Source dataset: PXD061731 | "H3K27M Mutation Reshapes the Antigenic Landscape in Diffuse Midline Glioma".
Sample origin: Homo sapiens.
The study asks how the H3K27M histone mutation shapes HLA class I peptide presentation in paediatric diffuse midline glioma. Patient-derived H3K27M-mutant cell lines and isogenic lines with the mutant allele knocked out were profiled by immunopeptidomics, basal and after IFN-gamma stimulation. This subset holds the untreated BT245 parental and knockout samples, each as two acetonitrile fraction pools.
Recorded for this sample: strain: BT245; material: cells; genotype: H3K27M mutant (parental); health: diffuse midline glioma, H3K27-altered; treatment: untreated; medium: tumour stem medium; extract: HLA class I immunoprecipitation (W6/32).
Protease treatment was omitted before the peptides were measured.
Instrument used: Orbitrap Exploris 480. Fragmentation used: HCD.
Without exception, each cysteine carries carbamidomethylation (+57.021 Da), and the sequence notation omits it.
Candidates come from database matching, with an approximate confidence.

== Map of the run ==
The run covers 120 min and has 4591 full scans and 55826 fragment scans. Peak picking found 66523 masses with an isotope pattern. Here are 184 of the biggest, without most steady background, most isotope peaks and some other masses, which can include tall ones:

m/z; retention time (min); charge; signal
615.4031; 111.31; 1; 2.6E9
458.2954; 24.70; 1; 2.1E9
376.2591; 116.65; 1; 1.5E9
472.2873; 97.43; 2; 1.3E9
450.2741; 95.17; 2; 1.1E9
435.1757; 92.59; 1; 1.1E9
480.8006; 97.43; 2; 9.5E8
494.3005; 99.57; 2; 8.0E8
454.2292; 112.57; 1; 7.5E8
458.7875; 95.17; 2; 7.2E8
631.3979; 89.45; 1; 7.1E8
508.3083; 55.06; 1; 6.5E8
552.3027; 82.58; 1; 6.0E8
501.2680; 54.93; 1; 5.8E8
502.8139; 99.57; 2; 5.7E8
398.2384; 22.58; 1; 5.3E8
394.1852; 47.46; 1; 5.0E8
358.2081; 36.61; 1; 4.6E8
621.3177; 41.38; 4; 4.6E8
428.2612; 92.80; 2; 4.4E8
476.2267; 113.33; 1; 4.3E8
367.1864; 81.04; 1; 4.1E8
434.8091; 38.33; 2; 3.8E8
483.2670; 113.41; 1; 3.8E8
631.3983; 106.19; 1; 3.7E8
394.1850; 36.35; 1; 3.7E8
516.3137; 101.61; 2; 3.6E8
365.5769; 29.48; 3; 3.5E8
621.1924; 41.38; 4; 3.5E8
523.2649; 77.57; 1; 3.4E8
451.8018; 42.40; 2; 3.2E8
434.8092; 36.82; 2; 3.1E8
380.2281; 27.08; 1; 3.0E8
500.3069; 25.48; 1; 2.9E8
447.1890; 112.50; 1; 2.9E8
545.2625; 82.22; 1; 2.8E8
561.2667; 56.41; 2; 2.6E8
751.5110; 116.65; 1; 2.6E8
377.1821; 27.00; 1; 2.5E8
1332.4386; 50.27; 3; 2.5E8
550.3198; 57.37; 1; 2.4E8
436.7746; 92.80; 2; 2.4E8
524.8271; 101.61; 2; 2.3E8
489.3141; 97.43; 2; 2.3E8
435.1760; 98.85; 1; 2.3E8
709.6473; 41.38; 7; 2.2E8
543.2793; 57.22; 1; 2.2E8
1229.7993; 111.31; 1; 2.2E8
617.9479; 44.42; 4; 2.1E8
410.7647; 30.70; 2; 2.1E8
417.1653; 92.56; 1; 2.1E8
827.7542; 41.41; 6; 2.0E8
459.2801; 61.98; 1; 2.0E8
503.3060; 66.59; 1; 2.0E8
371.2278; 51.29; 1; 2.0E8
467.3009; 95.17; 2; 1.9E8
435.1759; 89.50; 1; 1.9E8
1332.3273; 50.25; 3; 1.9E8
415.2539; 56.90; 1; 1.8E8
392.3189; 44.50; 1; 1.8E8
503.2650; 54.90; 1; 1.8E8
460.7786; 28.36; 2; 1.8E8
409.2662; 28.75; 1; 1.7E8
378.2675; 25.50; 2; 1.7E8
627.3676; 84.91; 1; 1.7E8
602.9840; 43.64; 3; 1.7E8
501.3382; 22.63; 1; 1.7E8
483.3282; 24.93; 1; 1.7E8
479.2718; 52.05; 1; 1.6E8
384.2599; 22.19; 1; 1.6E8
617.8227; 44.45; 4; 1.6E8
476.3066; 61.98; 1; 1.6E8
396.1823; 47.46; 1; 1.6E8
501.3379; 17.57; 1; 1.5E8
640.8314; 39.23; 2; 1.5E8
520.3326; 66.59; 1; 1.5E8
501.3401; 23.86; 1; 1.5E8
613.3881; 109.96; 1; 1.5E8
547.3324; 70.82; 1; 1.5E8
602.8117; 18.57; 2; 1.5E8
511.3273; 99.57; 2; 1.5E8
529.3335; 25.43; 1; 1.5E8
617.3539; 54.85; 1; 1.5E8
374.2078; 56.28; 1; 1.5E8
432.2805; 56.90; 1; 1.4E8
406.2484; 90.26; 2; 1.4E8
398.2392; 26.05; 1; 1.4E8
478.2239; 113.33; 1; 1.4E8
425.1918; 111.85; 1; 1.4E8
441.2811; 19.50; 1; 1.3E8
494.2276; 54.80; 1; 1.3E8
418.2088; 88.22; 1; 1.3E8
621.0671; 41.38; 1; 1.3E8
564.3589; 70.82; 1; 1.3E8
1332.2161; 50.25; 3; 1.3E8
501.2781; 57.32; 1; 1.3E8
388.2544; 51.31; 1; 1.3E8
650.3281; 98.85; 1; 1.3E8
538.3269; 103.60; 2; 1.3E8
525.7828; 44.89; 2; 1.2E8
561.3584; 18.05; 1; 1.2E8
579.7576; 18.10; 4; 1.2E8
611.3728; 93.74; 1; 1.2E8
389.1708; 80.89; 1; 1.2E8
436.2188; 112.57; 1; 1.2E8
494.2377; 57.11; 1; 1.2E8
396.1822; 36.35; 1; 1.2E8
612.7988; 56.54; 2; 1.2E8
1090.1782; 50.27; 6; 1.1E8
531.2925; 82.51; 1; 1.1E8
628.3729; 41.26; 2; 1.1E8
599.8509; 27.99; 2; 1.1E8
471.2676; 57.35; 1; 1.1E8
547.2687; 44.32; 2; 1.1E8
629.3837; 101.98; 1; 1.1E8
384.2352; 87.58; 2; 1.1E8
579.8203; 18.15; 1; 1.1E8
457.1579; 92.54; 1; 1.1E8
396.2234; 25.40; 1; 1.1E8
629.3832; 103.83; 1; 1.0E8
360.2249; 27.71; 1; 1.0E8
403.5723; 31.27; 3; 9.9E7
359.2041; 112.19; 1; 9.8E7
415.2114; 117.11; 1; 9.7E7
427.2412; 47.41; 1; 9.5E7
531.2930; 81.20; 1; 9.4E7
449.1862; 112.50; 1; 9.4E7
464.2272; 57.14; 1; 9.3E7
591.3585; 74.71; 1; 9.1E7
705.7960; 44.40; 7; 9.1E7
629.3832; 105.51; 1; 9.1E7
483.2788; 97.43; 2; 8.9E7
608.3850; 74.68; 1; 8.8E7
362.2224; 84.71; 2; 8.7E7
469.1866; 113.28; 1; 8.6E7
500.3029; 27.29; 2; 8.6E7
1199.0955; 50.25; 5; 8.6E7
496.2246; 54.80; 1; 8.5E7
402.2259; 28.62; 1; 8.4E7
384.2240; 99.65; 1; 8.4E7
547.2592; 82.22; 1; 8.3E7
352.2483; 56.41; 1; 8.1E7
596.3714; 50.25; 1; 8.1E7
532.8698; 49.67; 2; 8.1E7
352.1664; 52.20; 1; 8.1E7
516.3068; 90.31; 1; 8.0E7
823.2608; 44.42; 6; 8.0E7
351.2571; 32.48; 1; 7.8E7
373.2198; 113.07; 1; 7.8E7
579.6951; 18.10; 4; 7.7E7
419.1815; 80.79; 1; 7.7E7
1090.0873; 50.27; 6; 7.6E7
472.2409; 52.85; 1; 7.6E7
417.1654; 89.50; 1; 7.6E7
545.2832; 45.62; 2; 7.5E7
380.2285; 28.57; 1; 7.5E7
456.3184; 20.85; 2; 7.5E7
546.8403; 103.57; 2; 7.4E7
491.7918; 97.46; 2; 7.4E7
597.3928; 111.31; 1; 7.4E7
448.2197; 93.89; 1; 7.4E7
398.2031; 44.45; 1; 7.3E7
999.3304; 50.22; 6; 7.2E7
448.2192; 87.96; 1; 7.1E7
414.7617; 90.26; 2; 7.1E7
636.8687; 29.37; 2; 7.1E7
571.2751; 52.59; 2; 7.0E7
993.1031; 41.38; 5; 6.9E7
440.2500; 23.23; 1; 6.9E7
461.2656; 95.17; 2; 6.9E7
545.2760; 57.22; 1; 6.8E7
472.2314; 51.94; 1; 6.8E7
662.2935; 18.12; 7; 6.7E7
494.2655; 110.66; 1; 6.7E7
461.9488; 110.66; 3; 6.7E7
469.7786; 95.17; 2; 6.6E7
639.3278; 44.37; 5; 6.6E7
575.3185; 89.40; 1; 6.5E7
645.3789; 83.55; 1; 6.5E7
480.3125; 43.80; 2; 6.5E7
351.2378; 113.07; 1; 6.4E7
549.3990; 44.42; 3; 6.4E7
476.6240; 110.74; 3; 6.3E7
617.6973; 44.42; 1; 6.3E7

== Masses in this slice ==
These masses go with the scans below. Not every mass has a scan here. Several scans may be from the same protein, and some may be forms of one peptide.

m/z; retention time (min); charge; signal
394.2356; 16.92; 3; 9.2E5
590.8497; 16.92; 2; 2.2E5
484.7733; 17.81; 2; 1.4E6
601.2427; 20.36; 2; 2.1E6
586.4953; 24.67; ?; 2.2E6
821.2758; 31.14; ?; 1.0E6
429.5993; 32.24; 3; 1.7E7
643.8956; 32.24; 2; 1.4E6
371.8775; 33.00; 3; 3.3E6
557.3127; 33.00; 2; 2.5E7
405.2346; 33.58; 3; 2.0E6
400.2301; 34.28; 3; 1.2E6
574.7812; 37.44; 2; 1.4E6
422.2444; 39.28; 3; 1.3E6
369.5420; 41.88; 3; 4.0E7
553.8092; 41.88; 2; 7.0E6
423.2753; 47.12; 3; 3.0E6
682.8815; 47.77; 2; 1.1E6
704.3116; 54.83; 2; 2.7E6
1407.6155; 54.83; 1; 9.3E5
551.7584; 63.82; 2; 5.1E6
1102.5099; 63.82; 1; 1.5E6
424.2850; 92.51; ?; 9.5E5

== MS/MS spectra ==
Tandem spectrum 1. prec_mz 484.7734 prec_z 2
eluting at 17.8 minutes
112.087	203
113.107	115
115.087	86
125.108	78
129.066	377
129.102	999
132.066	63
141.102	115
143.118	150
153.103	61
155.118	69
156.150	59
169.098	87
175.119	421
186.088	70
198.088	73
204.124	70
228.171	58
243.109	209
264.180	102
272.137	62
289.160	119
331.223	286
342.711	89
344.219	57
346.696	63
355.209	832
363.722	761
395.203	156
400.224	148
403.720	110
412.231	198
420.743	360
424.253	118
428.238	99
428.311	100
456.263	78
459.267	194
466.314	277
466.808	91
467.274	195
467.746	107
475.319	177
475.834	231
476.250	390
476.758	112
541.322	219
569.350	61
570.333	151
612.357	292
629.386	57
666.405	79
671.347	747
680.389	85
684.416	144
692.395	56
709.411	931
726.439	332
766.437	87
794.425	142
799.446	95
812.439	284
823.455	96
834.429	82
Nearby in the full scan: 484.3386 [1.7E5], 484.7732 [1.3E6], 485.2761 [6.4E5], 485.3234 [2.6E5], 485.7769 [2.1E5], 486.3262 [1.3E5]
Suggested sequence: GANPALRNR
Posterior probability: 0.95
Source protein: CAP-Gly domain-containing linker protein 3 (CLIP3, Q96DZ5)
Peak labels: 709.411 (y6-NH3) | 355.209 (y6-NH3++) | 363.722 (y6++) | 175.119 (y1) | 129.066 (b2) | 420.743 (y7++) | 726.439 (y6) | 612.357 (y5-NH3) | 541.322 (y4-NH3) | 243.109 (b3) | 112.087 (immonium R-NH3) | 412.231 (y7-NH3++) | 794.425 (b8) | 289.160 (y2) | 141.102 (int(PA-CO)) | 428.238 (y3-NH3) | 823.455 (y7-NH3) | 766.437 (a8) | 169.098 (int(PA)) | 680.389 (b7) | 456.263 (y8++) | 186.088 (int(AN)) | 272.137 (y2-NH3) | 629.386 (y5)

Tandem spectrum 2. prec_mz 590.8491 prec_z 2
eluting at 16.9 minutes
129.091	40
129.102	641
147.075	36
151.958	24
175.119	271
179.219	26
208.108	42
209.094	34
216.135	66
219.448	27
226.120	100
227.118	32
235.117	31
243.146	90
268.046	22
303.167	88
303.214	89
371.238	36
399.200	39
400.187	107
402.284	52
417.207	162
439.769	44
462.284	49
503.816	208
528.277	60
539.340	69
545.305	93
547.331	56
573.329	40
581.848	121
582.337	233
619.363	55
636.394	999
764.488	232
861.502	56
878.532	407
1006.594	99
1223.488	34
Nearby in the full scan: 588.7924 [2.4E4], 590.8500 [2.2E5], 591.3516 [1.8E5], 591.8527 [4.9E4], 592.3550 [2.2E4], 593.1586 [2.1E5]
Suggested sequence: SSKNKPHVKR
Posterior probability: 0.99
Source protein: Transcription factor SOX-9 (SOX9, P48436)
Peak labels: 636.394 (y5) | 878.532 (y7) | 175.119 (y1) | 582.337 (parent-NH3++) | 764.488 (y6) | 503.816 (y8++) | 417.207 (b4) | 581.848 (parent-H2O++) | 400.187 (b4-NH3) | 545.305 (b5) | 243.146 (int(KN)) | 303.214 (y2) | 303.167 (b3) | 539.340 (y4) | 216.135 (int(SK)) | 528.277 (b5-NH3) | 547.331 (y9++) | 861.502 (y7-NH3) | 619.363 (y5-NH3) | 402.284 (y3) | 462.284 (int(KPHV)) | 439.769 (y7++) | 399.200 (b4-H2O) | 371.238 (int(KNK)) | 147.075 (a2) | 235.117 (int(PH))

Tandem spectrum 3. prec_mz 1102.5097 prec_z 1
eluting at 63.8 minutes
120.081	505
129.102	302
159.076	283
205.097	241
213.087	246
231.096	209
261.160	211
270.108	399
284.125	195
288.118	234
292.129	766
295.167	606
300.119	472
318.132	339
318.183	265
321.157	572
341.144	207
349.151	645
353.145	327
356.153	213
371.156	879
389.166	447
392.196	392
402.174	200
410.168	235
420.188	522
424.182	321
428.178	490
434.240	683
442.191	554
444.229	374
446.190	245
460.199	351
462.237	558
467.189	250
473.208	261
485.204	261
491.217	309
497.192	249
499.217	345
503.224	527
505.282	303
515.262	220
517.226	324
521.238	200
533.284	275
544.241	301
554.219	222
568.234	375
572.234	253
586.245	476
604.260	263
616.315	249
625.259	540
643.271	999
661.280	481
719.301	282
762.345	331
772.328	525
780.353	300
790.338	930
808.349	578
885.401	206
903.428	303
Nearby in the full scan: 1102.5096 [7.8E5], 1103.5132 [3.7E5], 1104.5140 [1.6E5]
Suggested sequence: ASETAGSGFLY
Posterior probability: 0.99
Source protein: Ubiquitin carboxyl-terminal hydrolase 32 (USP32, Q8NFA0)
Peak labels: 643.271 (b8-H2O) | 790.338 (b9-H2O) | 292.129 (int(SGF)) | 349.151 (int(GSGF)) | 295.167 (y2) | 808.349 (b9) | 442.191 (b5-H2O) | 120.081 (immonium F) | 661.280 (b8) | 586.245 (b7-H2O) | 300.119 (int(SET-H2O)) | 389.166 (b4) | 460.199 (b5) | 499.217 (b6-H2O) | 318.132 (int(SET)) | 517.226 (b6) | 903.428 (b10-H2O) | 780.353 (a9) | 159.076 (b2) | 318.183 (int(GFL)) | 604.260 (b7) | 288.118 (b3)

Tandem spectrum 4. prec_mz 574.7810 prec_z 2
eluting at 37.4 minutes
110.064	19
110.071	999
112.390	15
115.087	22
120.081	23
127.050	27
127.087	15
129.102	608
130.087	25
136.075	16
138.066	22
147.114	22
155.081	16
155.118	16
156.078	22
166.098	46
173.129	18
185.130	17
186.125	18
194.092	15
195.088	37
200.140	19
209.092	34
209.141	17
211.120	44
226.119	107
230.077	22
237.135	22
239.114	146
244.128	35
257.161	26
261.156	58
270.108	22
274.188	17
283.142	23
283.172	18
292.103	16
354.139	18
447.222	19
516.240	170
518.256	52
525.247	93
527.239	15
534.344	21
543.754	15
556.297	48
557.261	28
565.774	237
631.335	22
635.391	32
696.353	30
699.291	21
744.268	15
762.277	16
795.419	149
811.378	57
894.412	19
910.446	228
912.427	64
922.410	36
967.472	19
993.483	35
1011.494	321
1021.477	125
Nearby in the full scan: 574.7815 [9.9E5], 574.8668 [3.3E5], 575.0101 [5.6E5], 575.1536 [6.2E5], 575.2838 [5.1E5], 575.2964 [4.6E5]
Suggested sequence: HTDCTFIRV
Posterior probability: 0.99
Source protein: 26S proteasome regulatory subunit 8 (PSMC5, P62195)
Peak labels: 110.071 (immonium H) | 1011.494 (y8) | 565.774 (parent-H2O++) | 910.446 (y7) | 516.240 (b8++) | 795.419 (y6) | 239.114 (b2) | 211.120 (a2) | 993.483 (y8-H2O) | 635.391 (y5) | 257.161 (y2-NH3) | 120.081 (immonium F) | 534.344 (y4) | 354.139 (b3) | 274.188 (y2)

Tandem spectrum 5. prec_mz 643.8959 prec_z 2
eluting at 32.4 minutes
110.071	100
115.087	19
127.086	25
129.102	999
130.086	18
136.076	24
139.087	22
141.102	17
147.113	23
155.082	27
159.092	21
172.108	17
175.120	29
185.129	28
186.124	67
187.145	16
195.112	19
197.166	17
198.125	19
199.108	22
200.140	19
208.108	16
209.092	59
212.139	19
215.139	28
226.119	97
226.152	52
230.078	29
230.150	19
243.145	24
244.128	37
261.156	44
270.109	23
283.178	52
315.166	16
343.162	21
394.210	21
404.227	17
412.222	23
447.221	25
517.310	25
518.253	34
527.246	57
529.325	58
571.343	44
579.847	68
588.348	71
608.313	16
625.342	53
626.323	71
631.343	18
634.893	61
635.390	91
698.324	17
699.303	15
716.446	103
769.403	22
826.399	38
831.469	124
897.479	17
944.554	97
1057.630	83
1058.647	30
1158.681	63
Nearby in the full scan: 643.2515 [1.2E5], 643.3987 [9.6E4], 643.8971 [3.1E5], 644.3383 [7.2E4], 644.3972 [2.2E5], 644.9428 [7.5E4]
Suggested sequence: KTLLDKALTQR
Posterior probability: 0.99
Source protein: Anaphase-promoting complex subunit 7 (ANAPC7, Q9UJX3)
Peak labels: 831.469 (y7) | 716.446 (y6) | 944.554 (y8) | 635.390 (parent-NH3++) | 1057.630 (y9) | 588.348 (y5) | 579.847 (y10++) | 1158.681 (y10) | 634.893 (parent-H2O++) | 529.325 (y9++) | 571.343 (b5) | 175.120 (y1) | 517.310 (y4) | 212.139 (b2-H2O) | 230.150 (b2) | 404.227 (y3) | 315.166 (int(DKA))

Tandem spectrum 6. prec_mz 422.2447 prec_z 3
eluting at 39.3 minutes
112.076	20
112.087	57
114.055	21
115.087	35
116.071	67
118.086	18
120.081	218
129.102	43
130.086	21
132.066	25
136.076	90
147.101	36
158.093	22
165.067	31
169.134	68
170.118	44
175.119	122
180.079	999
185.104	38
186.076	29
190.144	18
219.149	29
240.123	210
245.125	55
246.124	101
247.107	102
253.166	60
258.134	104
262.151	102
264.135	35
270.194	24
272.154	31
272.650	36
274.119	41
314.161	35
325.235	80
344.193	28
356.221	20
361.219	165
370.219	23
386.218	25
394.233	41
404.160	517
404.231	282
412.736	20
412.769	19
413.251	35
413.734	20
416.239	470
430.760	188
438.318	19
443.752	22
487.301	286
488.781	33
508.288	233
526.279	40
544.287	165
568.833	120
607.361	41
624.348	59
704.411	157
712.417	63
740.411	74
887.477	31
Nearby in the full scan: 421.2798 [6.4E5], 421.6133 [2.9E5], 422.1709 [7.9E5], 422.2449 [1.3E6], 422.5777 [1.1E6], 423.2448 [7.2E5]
Suggested sequence: QYIRPVFVSR
Posterior probability: 0.99
Source protein: Lysophosphatidylcholine acyltransferase 1 (LPCAT1, Q8NF37)
Peak labels: 416.239 (parent-H2O+++) | 487.301 (y8++) | 508.288 (y4) | 120.081 (immonium F) | 430.760 (y7++) | 544.287 (b4-NH3) | 361.219 (y3) | 704.411 (y6) | 175.119 (y1) | 568.833 (y9++) | 262.151 (y2) | 136.076 (immonium Y) | 740.411 (b6-NH3) | 112.087 (immonium R-NH3) | 245.125 (y2-NH3) | 607.361 (y5) | 274.119 (b2-H2O) | 272.650 (b4-NH3++) | 264.135 (a2) | 272.154 (b4-H2O++) | 887.477 (b7-NH3) | 344.193 (y3-NH3) | 270.194 (int(IR)) | 370.219 (b6-H2O++) | 443.752 (b7-H2O++) | 158.093 (y1-NH3)

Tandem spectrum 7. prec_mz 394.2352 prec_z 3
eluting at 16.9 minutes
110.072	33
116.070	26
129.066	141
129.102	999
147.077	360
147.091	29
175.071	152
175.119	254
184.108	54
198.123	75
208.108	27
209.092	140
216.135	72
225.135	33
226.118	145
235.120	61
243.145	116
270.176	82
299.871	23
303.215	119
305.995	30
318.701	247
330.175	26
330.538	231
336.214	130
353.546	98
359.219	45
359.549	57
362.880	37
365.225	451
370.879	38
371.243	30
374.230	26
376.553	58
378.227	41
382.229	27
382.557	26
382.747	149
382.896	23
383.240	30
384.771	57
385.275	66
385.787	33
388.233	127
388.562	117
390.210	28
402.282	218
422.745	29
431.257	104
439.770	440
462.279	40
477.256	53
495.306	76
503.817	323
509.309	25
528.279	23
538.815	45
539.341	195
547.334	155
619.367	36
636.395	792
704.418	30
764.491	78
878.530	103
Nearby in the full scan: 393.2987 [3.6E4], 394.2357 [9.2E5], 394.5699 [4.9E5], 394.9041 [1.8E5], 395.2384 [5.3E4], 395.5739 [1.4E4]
Same neutral mass as scan 2, at another charge and at about the same time. Recurring here: scan 2's y3, y4, y5, y6, y7, y7++, y8++ and y9++.
Suggested sequence: SSKNKPHVKR
Posterior probability: 0.99
Source protein: Transcription factor SOX-9 (SOX9, P48436)
Peak labels: 636.395 (y5) | 365.225 (y9+++) | 439.770 (y7++) | 147.077 (a2) | 503.817 (y8++) | 175.119 (y1) | 318.701 (y5++) | 402.282 (y3) | 539.341 (y4) | 547.334 (y9++) | 175.071 (b2) | 382.747 (y6++) | 336.214 (y8+++) | 388.233 (parent-H2O+++) | 303.215 (y2) | 388.562 (parent-NH3+++) | 243.145 (int(KN)) | 431.257 (y7-NH3++) | 878.530 (y7) | 270.176 (y4++) | 764.491 (y6) | 495.306 (y8-NH3++) | 198.123 (int(SK-H2O)) | 216.135 (int(SK)) | 235.120 (int(PH)) | 477.256 (int(NKPH)) | 538.815 (y9-NH3++) | 462.279 (int(KPHV)) | 619.367 (y5-NH3) | 110.072 (immonium H) | 371.243 (int(KNK)) | 390.210 (b7++) | 374.230 (y6-NH3++) | 330.175 (int(SKN)) | 528.279 (b5-NH3)

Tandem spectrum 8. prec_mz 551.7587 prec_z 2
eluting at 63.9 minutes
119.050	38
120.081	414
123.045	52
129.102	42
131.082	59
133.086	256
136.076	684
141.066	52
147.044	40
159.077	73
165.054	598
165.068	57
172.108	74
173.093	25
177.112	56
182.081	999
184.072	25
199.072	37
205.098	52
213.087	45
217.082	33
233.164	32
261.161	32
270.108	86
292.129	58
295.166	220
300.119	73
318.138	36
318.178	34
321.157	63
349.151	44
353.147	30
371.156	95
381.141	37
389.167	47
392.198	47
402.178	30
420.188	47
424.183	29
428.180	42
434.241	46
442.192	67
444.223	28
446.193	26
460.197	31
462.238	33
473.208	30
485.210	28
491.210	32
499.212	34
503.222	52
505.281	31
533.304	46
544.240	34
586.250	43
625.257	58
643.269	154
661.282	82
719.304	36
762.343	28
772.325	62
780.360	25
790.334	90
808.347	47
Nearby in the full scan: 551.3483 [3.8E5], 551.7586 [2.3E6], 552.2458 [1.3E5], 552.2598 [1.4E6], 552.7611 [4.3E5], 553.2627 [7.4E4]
Same neutral mass as scan 3, at another charge and at about the same time. Shared peaks include scan 3's b2, b4, b8, b9 and y2.
Suggested sequence: ASETAGSGFLY
Posterior probability: 0.99
Source protein: Ubiquitin carboxyl-terminal hydrolase 32 (USP32, Q8NFA0)
Peak labels: 182.081 (y1) | 136.076 (immonium Y) | 120.081 (immonium F) | 295.166 (y2) | 643.269 (b8-H2O) | 371.156 (b4-H2O) | 790.334 (b9-H2O) | 270.108 (b3-H2O) | 661.282 (b8) | 159.077 (b2) | 442.192 (b5-H2O) | 131.082 (a2) | 292.129 (int(SGF)) | 141.066 (b2-H2O) | 205.098 (int(GF)) | 808.347 (b9) | 389.167 (b4) | 349.151 (int(GSGF)) | 586.250 (b7-H2O) | 199.072 (int(SE-H2O)) | 499.212 (b6-H2O) | 217.082 (int(SE)) | 233.164 (int(FL-CO)) | 261.161 (int(FL)) | 173.093 (int(TA))

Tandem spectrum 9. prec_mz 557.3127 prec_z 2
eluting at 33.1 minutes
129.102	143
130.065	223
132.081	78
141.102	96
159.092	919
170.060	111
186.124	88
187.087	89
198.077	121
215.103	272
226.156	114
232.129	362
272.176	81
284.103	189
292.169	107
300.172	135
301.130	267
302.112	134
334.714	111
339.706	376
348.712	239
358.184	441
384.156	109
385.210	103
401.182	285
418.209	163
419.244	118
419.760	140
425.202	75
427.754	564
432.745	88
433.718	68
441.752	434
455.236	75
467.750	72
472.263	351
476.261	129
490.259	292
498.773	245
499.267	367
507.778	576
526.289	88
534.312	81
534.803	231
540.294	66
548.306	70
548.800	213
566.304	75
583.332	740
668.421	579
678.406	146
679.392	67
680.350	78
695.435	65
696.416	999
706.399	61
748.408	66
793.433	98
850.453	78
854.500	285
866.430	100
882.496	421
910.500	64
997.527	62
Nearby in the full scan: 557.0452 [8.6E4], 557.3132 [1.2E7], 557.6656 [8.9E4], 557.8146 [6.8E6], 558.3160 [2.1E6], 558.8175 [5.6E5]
Suggested sequence: RSNPKIWNV
Posterior probability: 0.99
Source protein: Eukaryotic translation initiation factor 3 subunit L (EIF3L, Q9Y262)
Peak labels: 696.416 (b6) | 159.092 (immonium W) | 583.332 (b5) | 668.421 (a6) | 358.184 (b3) | 441.752 (b7++) | 882.496 (b7) | 339.706 (b6-H2O++) | 232.129 (y2) | 490.259 (b8-NH3++) | 401.182 (y3-NH3) | 854.500 (a7) | 215.103 (y2-NH3) | 301.130 (int(WN)) | 498.773 (b8++) | 348.712 (b6++) | 548.800 (parent-NH3++) | 418.209 (y3) | 678.406 (b6-H2O) | 300.172 (int(IW)) | 226.156 (int(PK)) | 292.169 (b5++) | 432.745 (b7-H2O++) | 272.176 (int(IW-CO)) | 455.236 (b4) | 566.304 (b5-NH3) | 548.306 (parent-H2O++) | 679.392 (b6-NH3)

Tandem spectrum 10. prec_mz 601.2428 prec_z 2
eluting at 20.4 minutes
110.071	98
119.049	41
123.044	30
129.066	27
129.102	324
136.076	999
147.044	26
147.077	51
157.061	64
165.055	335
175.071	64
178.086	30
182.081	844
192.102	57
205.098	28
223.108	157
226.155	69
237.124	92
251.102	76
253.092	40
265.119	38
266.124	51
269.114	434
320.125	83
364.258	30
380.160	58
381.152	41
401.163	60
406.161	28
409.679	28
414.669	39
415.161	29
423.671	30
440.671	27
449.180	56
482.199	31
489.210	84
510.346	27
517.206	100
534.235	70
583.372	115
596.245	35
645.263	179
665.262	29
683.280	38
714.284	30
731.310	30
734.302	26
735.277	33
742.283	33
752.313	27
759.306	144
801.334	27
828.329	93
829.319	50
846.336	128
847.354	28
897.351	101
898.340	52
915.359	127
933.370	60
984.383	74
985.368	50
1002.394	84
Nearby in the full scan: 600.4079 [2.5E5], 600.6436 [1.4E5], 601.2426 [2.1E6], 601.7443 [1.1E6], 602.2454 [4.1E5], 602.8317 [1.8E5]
Suggested sequence: YTDHQNSSSY
Posterior probability: 0.99
Source protein: Transcription factor SOX-9 (SOX9, P48436)
Peak labels: 136.076 (immonium Y) | 182.081 (y1) | 269.114 (y2) | 645.263 (b5) | 759.306 (b6) | 846.336 (b7) | 915.359 (b8-H2O) | 517.206 (b4) | 110.071 (immonium H) | 828.329 (b7-H2O) | 237.124 (a2) | 489.210 (a4) | 1002.394 (b9-H2O) | 251.102 (y2-H2O) | 157.061 (int(SS-H2O)) | 175.071 (int(SS)) | 933.370 (b8) | 380.160 (b6++) | 147.077 (int(SS-CO)) | 266.124 (int(HQ)) | 829.319 (b7-NH3) | 381.152 (int(DHQ)) | 253.092 (int(DH)) | 414.669 (b7-H2O++) | 265.119 (b2) | 742.283 (b6-NH3) | 482.199 (int(TDHQ)) | 731.310 (a6) | 423.671 (b7++) | 415.161 (b7-NH3++)

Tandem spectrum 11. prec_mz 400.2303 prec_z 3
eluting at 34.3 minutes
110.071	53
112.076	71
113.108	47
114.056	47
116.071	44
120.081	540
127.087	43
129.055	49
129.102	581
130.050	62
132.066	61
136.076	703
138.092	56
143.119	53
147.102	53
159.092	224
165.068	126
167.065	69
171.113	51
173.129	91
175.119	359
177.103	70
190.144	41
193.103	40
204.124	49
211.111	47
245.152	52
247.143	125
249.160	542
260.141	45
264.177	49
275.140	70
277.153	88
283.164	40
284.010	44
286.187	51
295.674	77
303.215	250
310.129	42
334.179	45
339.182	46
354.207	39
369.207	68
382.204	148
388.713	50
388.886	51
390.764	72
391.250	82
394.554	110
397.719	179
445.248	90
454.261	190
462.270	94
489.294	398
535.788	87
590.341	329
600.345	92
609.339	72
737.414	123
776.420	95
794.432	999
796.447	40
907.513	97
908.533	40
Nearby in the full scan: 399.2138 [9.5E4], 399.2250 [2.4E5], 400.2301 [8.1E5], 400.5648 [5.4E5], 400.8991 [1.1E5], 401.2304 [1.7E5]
Suggested sequence: KYIGFTWKR
Posterior probability: 0.99
Source protein: Intraflagellar transport protein 57 homolog (IFT57, Q9NWB7)
Peak labels: 794.432 (y6) | 136.076 (immonium Y) | 249.160 (int(YI-CO)) | 120.081 (immonium F) | 489.294 (y3) | 175.119 (y1) | 590.341 (y4) | 303.215 (y2) | 159.092 (immonium W) | 454.261 (y7++) | 397.719 (y6++) | 737.414 (y5) | 394.554 (parent-NH3+++) | 907.513 (y7) | 776.420 (y6-H2O) | 462.270 (b4) | 445.248 (b4-NH3) | 277.153 (int(YI)) | 535.788 (y8++) | 295.674 (y4++) | 609.339 (b5) | 275.140 (b2-NH3) | 369.207 (y5++) | 143.119 (int(IG-CO)) | 245.152 (y3++) | 286.187 (y2-NH3) | 171.113 (int(IG)) | 388.713 (y6-H2O++)

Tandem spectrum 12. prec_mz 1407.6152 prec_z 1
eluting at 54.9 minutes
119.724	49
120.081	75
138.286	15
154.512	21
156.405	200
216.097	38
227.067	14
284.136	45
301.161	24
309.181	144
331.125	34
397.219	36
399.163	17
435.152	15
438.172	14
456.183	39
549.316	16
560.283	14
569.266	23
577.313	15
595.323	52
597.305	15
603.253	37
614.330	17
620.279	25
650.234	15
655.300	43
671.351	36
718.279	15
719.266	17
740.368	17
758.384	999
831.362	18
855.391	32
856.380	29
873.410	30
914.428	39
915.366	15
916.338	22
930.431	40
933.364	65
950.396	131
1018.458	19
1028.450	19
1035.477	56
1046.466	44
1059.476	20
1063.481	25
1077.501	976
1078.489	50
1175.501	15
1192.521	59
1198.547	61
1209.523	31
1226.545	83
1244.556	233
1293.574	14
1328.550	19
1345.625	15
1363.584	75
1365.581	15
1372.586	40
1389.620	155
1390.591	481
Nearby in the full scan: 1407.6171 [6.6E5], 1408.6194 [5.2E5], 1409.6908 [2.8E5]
Suggested sequence: NTDFGDSGRLYY
Posterior probability: 0.99
Source protein: Zinc finger protein 462 (ZNF462, Q96JM2)
Peak labels: 758.384 (y6) | 1077.501 (y9) | 1390.591 (parent-NH3) | 950.396 (b9) | 1226.545 (b11) | 120.081 (immonium F) | 933.364 (b9-NH3) | 1198.547 (a11) | 1192.521 (y10) | 930.431 (y8) | 216.097 (b2) | 671.351 (y5) | 331.125 (b3) | 855.391 (y7-H2O) | 1209.523 (b11-NH3) | 873.410 (y7) | 856.380 (y7-NH3) | 1063.481 (b10) | 301.161 (int(SGR)) | 740.368 (y6-H2O) | 719.266 (b7-H2O) | 614.330 (y4) | 1175.501 (y10-NH3) | 435.152 (int(DFGD)) | 1293.574 (y11)

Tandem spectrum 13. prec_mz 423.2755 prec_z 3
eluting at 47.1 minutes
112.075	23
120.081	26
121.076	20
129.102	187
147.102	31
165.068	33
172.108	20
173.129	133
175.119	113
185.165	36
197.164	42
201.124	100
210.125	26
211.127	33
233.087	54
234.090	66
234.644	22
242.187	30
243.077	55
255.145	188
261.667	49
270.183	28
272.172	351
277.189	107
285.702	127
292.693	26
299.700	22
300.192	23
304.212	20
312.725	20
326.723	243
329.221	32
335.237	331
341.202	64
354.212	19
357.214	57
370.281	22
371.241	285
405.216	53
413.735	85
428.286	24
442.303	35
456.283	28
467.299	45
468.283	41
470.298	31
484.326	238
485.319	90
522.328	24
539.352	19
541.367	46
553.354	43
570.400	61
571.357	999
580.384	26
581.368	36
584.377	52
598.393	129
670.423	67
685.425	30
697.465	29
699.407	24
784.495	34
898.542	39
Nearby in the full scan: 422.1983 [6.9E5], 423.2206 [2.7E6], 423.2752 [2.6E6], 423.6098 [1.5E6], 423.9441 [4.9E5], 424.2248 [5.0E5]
Suggested sequence: KLKDIVSLVPR
Posterior probability: 0.99
Source protein: Fatty acid CoA ligase Acsl3 (ACSL3, O95573)
Peak labels: 571.357 (y5) | 272.172 (y2) | 371.241 (y3) | 484.326 (y4) | 255.145 (y2-NH3) | 173.129 (int(SL-CO)) | 598.393 (b5) | 175.119 (y1) | 201.124 (int(SL)) | 670.423 (y6) | 570.400 (a5) | 357.214 (int(LKD)) | 467.299 (b4-H2O) | 553.354 (y5-H2O) | 468.283 (b4-NH3) | 898.542 (y8) | 581.368 (b5-NH3) | 784.495 (b7) | 470.298 (int(LKDI)) | 242.187 (b2) | 697.465 (b6) | 456.283 (int(KDIV)) | 580.384 (b5-H2O) | 300.192 (int(IVS)) | 299.700 (b5++) | 234.644 (b4-NH3++) | 370.281 (b3) | 354.212 (y3-NH3)

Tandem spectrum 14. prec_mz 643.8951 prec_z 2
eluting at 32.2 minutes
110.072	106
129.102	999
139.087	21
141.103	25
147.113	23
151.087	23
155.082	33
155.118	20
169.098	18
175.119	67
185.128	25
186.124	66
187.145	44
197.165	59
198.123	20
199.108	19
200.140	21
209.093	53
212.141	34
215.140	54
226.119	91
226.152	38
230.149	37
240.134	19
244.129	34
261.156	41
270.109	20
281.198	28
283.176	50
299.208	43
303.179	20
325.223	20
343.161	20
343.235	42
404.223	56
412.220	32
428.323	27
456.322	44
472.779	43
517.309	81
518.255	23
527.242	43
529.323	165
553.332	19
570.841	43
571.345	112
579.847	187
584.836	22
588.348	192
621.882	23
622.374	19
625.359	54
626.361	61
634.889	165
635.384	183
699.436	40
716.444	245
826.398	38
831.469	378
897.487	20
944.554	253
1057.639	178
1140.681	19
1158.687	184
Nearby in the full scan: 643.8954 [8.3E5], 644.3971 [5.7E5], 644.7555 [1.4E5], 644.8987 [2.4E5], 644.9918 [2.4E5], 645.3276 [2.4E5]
The same precursor as scan 5 and at about the same time. Recurring here: that scan's y5, y6, y7, y8, y9, y9++, y10 and y10++.
Suggested sequence: KTLLDKALTQR
Posterior probability: 0.99
Source protein: Anaphase-promoting complex subunit 7 (ANAPC7, Q9UJX3)
Peak labels: 831.469 (y7) | 944.554 (y8) | 716.444 (y6) | 588.348 (y5) | 579.847 (y10++) | 1158.687 (y10) | 635.384 (parent-NH3++) | 1057.639 (y9) | 529.323 (y9++) | 634.889 (parent-H2O++) | 571.345 (b5) | 517.309 (y4) | 175.119 (y1) | 404.223 (y3) | 215.140 (int(TL)) | 456.322 (b4) | 187.145 (int(TL-CO)) | 570.841 (y10-H2O++) | 472.779 (y8++) | 343.235 (b3) | 699.436 (b6) | 230.149 (b2) | 244.129 (int(DK)) | 212.141 (b2-H2O) | 428.323 (a4) | 185.128 (int(AL)) | 200.140 (int(KA)) | 303.179 (y2) | 325.223 (b3-H2O) | 553.332 (b5-H2O) | 1140.681 (y10-H2O)

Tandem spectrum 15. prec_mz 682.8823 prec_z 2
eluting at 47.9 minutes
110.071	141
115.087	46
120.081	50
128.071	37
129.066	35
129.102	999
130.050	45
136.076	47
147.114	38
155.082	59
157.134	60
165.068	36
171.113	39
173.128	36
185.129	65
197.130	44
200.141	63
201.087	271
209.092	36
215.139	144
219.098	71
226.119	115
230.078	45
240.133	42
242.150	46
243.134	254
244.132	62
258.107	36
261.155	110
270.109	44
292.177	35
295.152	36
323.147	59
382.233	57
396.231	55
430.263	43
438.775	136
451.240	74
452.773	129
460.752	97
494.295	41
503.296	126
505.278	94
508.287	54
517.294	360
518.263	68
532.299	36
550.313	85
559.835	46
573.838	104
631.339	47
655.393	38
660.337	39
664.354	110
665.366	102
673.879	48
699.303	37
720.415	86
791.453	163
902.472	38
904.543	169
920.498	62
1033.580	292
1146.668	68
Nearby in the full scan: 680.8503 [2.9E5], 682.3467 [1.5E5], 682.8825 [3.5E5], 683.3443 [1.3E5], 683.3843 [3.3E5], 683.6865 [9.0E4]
Suggested sequence: unassigned

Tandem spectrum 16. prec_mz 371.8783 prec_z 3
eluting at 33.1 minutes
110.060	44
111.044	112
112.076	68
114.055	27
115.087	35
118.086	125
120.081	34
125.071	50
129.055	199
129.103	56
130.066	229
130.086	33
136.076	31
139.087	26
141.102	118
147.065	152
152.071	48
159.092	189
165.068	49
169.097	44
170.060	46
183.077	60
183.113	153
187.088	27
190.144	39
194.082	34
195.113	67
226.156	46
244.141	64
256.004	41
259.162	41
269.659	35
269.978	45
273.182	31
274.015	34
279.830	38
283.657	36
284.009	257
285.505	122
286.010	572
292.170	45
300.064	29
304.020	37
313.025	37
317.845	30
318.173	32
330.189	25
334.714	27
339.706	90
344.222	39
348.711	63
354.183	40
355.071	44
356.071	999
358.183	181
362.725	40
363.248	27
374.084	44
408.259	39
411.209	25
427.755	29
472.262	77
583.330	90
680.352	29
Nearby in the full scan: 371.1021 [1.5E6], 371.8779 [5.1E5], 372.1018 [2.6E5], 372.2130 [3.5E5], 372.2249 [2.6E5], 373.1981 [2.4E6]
The same neutral mass as scan 9, in a different charge state and at about the same time. Recurring here: scan 9's b3, b5, b5++ and b6++.
Suggested sequence: RSNPKIWNV
Posterior probability: 0.95
Source protein: Eukaryotic translation initiation factor 3 subunit L (EIF3L, Q9Y262)
Peak labels: 159.092 (immonium W) | 358.183 (b3) | 118.086 (y1) | 583.330 (b5) | 339.706 (b6-H2O++) | 244.141 (b2) | 348.711 (b6++) | 292.170 (b5++) | 283.657 (b5-NH3++) | 330.189 (a3)

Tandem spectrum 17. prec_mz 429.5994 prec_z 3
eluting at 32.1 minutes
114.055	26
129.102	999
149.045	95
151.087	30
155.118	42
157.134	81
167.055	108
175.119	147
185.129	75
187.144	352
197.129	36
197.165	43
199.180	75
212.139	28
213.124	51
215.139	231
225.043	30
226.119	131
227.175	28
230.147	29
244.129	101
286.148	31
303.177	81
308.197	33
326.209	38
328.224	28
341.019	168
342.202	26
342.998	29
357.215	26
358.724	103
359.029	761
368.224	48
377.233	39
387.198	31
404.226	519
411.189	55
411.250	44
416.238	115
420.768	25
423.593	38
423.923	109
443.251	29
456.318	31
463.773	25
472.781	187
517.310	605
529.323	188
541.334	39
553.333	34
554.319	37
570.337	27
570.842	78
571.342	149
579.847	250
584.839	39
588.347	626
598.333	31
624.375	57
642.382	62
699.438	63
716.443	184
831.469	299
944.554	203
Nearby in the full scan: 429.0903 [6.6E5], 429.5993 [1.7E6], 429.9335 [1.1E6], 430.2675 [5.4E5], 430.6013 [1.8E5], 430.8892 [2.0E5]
Same neutral mass as scan 14, in a different charge state and at about the same time. The peaks in common include scan 14's y4, y5, y6, y7, y8, y8++, y9++ and y10++.
Suggested sequence: KTLLDKALTQR
Posterior probability: 0.99
Source protein: Anaphase-promoting complex subunit 7 (ANAPC7, Q9UJX3)
Peak labels: 588.347 (y5) | 517.310 (y4) | 404.226 (y3) | 187.144 (int(TL-CO)) | 831.469 (y7) | 579.847 (y10++) | 215.139 (int(TL)) | 944.554 (y8) | 529.323 (y9++) | 472.781 (y8++) | 716.443 (y6) | 571.342 (b5) | 175.119 (y1) | 416.238 (y7++) | 423.923 (parent-NH3+++) | 358.724 (y6++) | 244.129 (int(DK)) | 303.177 (y2) | 157.134 (int(AL-CO)) | 570.842 (y10-H2O++) | 199.180 (int(LL-CO)) | 185.129 (int(AL)) | 699.438 (b6) | 213.124 (b2-NH3) | 377.233 (b7-NH3++) | 423.593 (parent-H2O+++) | 326.209 (b3-NH3) | 554.319 (b5-NH3) | 197.129 (int(TL-H2O)) | 553.333 (b5-H2O) | 387.198 (y3-NH3) | 286.148 (y2-NH3) | 456.318 (b4) | 443.251 (int(TLLD)) | 230.147 (b2) | 227.175 (int(LL)) | 212.139 (b2-H2O) | 328.224 (int(TLL)) | 570.337 (y5-H2O) | 342.202 (int(LLD)) | 357.215 (int(LDK)) | 463.773 (y8-H2O++)

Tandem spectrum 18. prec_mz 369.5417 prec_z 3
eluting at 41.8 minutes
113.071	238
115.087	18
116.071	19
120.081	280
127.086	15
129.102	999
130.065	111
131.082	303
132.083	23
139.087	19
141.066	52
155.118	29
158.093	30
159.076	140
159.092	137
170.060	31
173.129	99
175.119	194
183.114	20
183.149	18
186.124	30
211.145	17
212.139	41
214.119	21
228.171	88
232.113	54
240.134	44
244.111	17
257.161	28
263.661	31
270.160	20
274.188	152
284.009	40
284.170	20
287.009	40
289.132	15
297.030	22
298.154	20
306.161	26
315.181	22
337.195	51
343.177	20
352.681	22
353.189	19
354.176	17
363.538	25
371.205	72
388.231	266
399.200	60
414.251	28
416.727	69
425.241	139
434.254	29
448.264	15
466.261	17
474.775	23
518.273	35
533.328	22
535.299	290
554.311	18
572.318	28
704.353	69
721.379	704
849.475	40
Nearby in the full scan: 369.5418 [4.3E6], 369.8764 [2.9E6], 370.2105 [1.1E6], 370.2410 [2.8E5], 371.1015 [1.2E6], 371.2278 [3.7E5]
Suggested sequence: GTVKWFNVR
Posterior probability: 0.99
Source protein: Y-box-binding protein 1 (YBX1, P67809) (or a close relative)
Peak labels: 721.379 (y5) | 131.082 (a2) | 535.299 (y4) | 120.081 (immonium F) | 388.231 (y3) | 175.119 (y1) | 274.188 (y2) | 159.076 (b2) | 425.241 (y6++) | 159.092 (immonium W) | 228.171 (int(VK)) | 371.205 (y3-NH3) | 704.353 (y5-NH3) | 416.727 (y6-NH3++) | 141.066 (b2-H2O) | 240.134 (b3-H2O) | 849.475 (y6) | 518.273 (y4-NH3) | 158.093 (y1-NH3) | 186.124 (int(NV-CO)) | 572.318 (b5) | 414.251 (int(VKW)) | 257.161 (y2-NH3) | 363.538 (parent-H2O+++) | 474.775 (y7++) | 132.083 (a2 isotope) | 352.681 (y5-NH3++) | 315.181 (int(KW)) | 214.119 (int(NV)) | 554.311 (b5-H2O) | 466.261 (y7-NH3++)

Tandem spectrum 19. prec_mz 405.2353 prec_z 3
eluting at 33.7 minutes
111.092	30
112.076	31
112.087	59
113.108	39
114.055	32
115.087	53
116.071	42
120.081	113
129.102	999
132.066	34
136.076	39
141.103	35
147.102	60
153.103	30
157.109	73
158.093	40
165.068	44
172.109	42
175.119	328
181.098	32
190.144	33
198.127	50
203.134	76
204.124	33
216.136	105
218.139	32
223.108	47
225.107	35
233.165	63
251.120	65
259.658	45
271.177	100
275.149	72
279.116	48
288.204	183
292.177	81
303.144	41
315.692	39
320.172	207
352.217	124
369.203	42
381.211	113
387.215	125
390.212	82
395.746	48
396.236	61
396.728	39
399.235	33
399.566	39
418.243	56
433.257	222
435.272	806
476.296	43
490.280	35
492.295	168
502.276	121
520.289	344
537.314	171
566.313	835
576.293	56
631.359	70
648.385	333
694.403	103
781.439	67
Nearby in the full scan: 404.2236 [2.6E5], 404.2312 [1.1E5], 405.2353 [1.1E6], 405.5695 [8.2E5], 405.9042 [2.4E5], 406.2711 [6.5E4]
Suggested sequence: RYISKMFLR
Posterior probability: 0.99
Source protein: Small nuclear ribonucleoprotein Sm D2 (SNRPD2, P62316)
Peak labels: 566.313 (y4) | 435.272 (y3) | 520.289 (b4) | 648.385 (b5) | 175.119 (y1) | 433.257 (b3) | 320.172 (b2) | 288.204 (y2) | 492.295 (a4) | 502.276 (b4-H2O) | 120.081 (immonium F) | 381.211 (b6-H2O++) | 216.136 (int(SK)) | 694.403 (y5) | 271.177 (y2-NH3) | 390.212 (b6++) | 292.177 (a2) | 157.109 (y1-H2O) | 275.149 (y4-NH3++) | 631.359 (b5-NH3) | 781.439 (y6) | 251.120 (int(MF-CO)) | 112.087 (immonium R-NH3) | 418.243 (y3-NH3) | 279.116 (int(MF)) | 303.144 (b2-NH3) | 158.093 (y1-NH3) | 399.566 (parent-H2O+++ isotope) | 136.076 (immonium Y) | 315.692 (b5-H2O++) | 399.235 (parent-H2O+++) | 218.139 (y3++)

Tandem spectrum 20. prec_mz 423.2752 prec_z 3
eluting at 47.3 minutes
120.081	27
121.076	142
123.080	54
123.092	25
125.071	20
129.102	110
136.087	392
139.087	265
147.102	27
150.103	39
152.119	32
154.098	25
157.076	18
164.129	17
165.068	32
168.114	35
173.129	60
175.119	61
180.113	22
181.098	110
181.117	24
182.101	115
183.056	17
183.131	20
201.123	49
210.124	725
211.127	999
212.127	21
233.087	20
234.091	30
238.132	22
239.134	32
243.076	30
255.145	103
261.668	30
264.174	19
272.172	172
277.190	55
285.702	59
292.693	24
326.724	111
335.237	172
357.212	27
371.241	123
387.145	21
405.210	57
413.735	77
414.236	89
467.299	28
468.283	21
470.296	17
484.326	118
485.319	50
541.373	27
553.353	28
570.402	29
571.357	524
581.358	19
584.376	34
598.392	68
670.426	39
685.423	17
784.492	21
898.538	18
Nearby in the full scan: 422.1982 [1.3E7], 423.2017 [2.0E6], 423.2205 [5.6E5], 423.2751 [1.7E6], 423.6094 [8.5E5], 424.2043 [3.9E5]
Same precursor as scan 13 and at about the same time. Recurring here: that scan's b7, y1, y2, y3, y4, y5, y6 and y8.
Suggested sequence: KLKDIVSLVPR
Posterior probability: 0.99
Source protein: Fatty acid CoA ligase Acsl3 (ACSL3, O95573)
Peak labels: 571.357 (y5) | 272.172 (y2) | 371.241 (y3) | 484.326 (y4) | 255.145 (y2-NH3) | 598.392 (b5) | 175.119 (y1) | 670.426 (y6) | 570.402 (a5) | 467.299 (b4-H2O) | 357.212 (int(LKD)) | 468.283 (b4-NH3) | 784.492 (b7) | 898.538 (y8) | 470.296 (int(LKDI))

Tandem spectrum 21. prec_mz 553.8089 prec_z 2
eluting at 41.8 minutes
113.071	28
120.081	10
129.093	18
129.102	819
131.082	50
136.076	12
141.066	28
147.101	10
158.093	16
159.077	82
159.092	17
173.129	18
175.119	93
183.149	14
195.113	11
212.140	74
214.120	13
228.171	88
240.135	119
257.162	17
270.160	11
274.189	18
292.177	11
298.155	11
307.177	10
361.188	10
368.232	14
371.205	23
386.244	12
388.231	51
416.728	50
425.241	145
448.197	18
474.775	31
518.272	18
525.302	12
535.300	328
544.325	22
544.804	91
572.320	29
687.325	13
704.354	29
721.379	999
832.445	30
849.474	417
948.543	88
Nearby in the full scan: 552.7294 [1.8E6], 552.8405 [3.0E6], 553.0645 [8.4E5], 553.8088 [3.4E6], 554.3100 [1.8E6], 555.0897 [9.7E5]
The same neutral mass as scan 18, in a different charge state and at about the same time. Shared peaks include that scan's y1, y2, y3, y4, y5, y6, y6++ and y7++.
Suggested sequence: GTVKWFNVR
Posterior probability: 0.99
Source protein: Y-box-binding protein 1 (YBX1, P67809) (or a close relative)
Peak labels: 721.379 (y5) | 849.474 (y6) | 535.300 (y4) | 425.241 (y6++) | 240.135 (b3-H2O) | 175.119 (y1) | 544.804 (parent-H2O++) | 228.171 (int(VK)) | 948.543 (y7) | 159.077 (b2) | 388.231 (y3) | 131.082 (a2) | 416.728 (y6-NH3++) | 474.775 (y7++) | 832.445 (y6-NH3) | 704.354 (y5-NH3) | 572.320 (b5) | 141.066 (b2-H2O) | 371.205 (y3-NH3) | 544.325 (a5) | 274.189 (y2) | 518.272 (y4-NH3) | 448.197 (int(WFN)) | 159.092 (immonium W) | 257.162 (y2-NH3) | 158.093 (y1-NH3) | 368.232 (b4-H2O) | 214.120 (int(NV)) | 525.302 (y8++) | 386.244 (b4) | 120.081 (immonium F) | 361.188 (int(FNV))

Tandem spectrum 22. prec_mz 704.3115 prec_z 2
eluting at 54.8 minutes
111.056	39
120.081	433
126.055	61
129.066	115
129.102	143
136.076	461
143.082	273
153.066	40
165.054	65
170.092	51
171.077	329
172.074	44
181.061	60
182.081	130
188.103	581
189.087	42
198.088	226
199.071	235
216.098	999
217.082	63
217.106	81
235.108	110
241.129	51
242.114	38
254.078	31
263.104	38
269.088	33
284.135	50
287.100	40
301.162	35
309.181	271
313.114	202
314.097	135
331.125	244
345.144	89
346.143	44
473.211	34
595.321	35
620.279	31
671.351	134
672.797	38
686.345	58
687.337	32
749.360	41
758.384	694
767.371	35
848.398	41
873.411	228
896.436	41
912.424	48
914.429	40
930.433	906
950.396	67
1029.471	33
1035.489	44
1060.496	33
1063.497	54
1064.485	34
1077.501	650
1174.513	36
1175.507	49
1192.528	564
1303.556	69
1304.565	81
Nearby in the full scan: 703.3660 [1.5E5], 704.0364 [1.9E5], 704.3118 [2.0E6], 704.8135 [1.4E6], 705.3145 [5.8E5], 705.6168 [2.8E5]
Same neutral mass as scan 12, at another charge and at about the same time. The peaks in common include that scan's b3, b9, y5, y6, y7, y8, y9 and y10.
Suggested sequence: NTDFGDSGRLYY
Posterior probability: 0.99
Source protein: Zinc finger protein 462 (ZNF462, Q96JM2)
Peak labels: 216.098 (b2) | 930.433 (y8) | 758.384 (y6) | 1077.501 (y9) | 188.103 (a2) | 1192.528 (y10) | 136.076 (immonium Y) | 120.081 (immonium F) | 331.125 (b3) | 199.071 (b2-NH3) | 873.411 (y7) | 198.088 (b2-H2O) | 313.114 (b3-H2O) | 314.097 (b3-NH3) | 671.351 (y5) | 182.081 (y1) | 235.108 (int(DF-CO)) | 345.144 (y2) | 950.396 (b9) | 217.082 (int(TD)) | 1175.507 (y10-NH3) | 912.424 (y8-H2O) | 189.087 (int(TD-CO)) | 263.104 (int(DF)) | 1174.513 (y10-H2O) | 301.162 (int(SGR))

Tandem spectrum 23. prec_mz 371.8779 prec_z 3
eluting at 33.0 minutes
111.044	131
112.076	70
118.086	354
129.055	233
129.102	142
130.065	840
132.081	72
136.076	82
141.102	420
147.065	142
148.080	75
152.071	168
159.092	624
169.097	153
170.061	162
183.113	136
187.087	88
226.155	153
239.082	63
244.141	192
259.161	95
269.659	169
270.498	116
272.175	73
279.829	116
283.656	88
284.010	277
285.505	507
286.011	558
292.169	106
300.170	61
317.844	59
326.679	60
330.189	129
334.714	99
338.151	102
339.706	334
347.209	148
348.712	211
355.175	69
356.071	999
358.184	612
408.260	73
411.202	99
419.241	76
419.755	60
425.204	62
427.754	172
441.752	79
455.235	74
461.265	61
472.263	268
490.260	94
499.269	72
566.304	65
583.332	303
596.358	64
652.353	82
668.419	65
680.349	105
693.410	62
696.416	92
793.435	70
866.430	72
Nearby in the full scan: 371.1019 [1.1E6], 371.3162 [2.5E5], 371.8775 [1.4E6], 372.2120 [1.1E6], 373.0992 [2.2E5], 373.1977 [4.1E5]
Same neutral mass as scan 9, in a different charge state and at about the same time. Shared peaks include that scan's b3, b4, b5, b5++, b6, b6++ and b7++.
Suggested sequence: RSNPKIWNV
Posterior probability: 0.99
Source protein: Eukaryotic translation initiation factor 3 subunit L (EIF3L, Q9Y262)
Peak labels: 159.092 (immonium W) | 358.184 (b3) | 118.086 (y1) | 339.706 (b6-H2O++) | 583.332 (b5) | 348.712 (b6++) | 244.141 (b2) | 330.189 (a3) | 292.169 (b5++) | 490.260 (b8-NH3++) | 696.416 (b6) | 283.656 (b5-NH3++) | 441.752 (b7++) | 455.235 (b4) | 566.304 (b5-NH3) | 668.419 (a6)

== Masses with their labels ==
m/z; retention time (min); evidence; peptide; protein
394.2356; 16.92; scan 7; SSKNKPHVKR; SOX9
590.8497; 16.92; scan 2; SSKNKPHVKR; SOX9
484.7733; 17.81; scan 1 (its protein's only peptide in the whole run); GANPALRNR; CLIP3 (rests on one peptide)
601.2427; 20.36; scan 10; YTDHQNSSSY; SOX9
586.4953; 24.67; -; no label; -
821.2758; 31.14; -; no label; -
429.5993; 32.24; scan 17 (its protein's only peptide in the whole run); KTLLDKALTQR; ANAPC7 (rests on one peptide)
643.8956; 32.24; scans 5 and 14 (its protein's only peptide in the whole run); KTLLDKALTQR; ANAPC7 (rests on one peptide)
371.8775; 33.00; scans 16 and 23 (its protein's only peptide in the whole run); RSNPKIWNV; EIF3L (rests on one peptide)
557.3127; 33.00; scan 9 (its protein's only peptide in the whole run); RSNPKIWNV; EIF3L (rests on one peptide)
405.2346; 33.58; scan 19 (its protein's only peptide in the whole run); RYISKMFLR; SNRPD2 (rests on one peptide)
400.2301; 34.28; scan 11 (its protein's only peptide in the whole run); KYIGFTWKR; IFT57 (rests on one peptide)
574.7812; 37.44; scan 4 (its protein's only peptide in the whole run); HTDCTFIRV; PSMC5 (rests on one peptide)
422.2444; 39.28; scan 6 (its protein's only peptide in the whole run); QYIRPVFVSR; LPCAT1 (rests on one peptide)
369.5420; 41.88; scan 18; GTVKWFNVR; YBX1 (or a close relative)
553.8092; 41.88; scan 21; GTVKWFNVR; YBX1 (or a close relative)
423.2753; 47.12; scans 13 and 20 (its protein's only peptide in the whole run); KLKDIVSLVPR; ACSL3 (rests on one peptide)
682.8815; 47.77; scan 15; no label; -
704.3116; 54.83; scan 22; NTDFGDSGRLYY; ZNF462
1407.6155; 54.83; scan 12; NTDFGDSGRLYY; ZNF462
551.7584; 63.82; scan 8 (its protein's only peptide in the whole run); ASETAGSGFLY; USP32 (rests on one peptide)
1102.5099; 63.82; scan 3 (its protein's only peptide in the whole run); ASETAGSGFLY; USP32 (rests on one peptide)
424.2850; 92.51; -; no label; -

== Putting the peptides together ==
- Scans 2, 7 and 10: 2 peptides of Transcription factor SOX-9 (SOX9, P48436). These scans cover residues 98-107 and 442-451 of its 509 residues.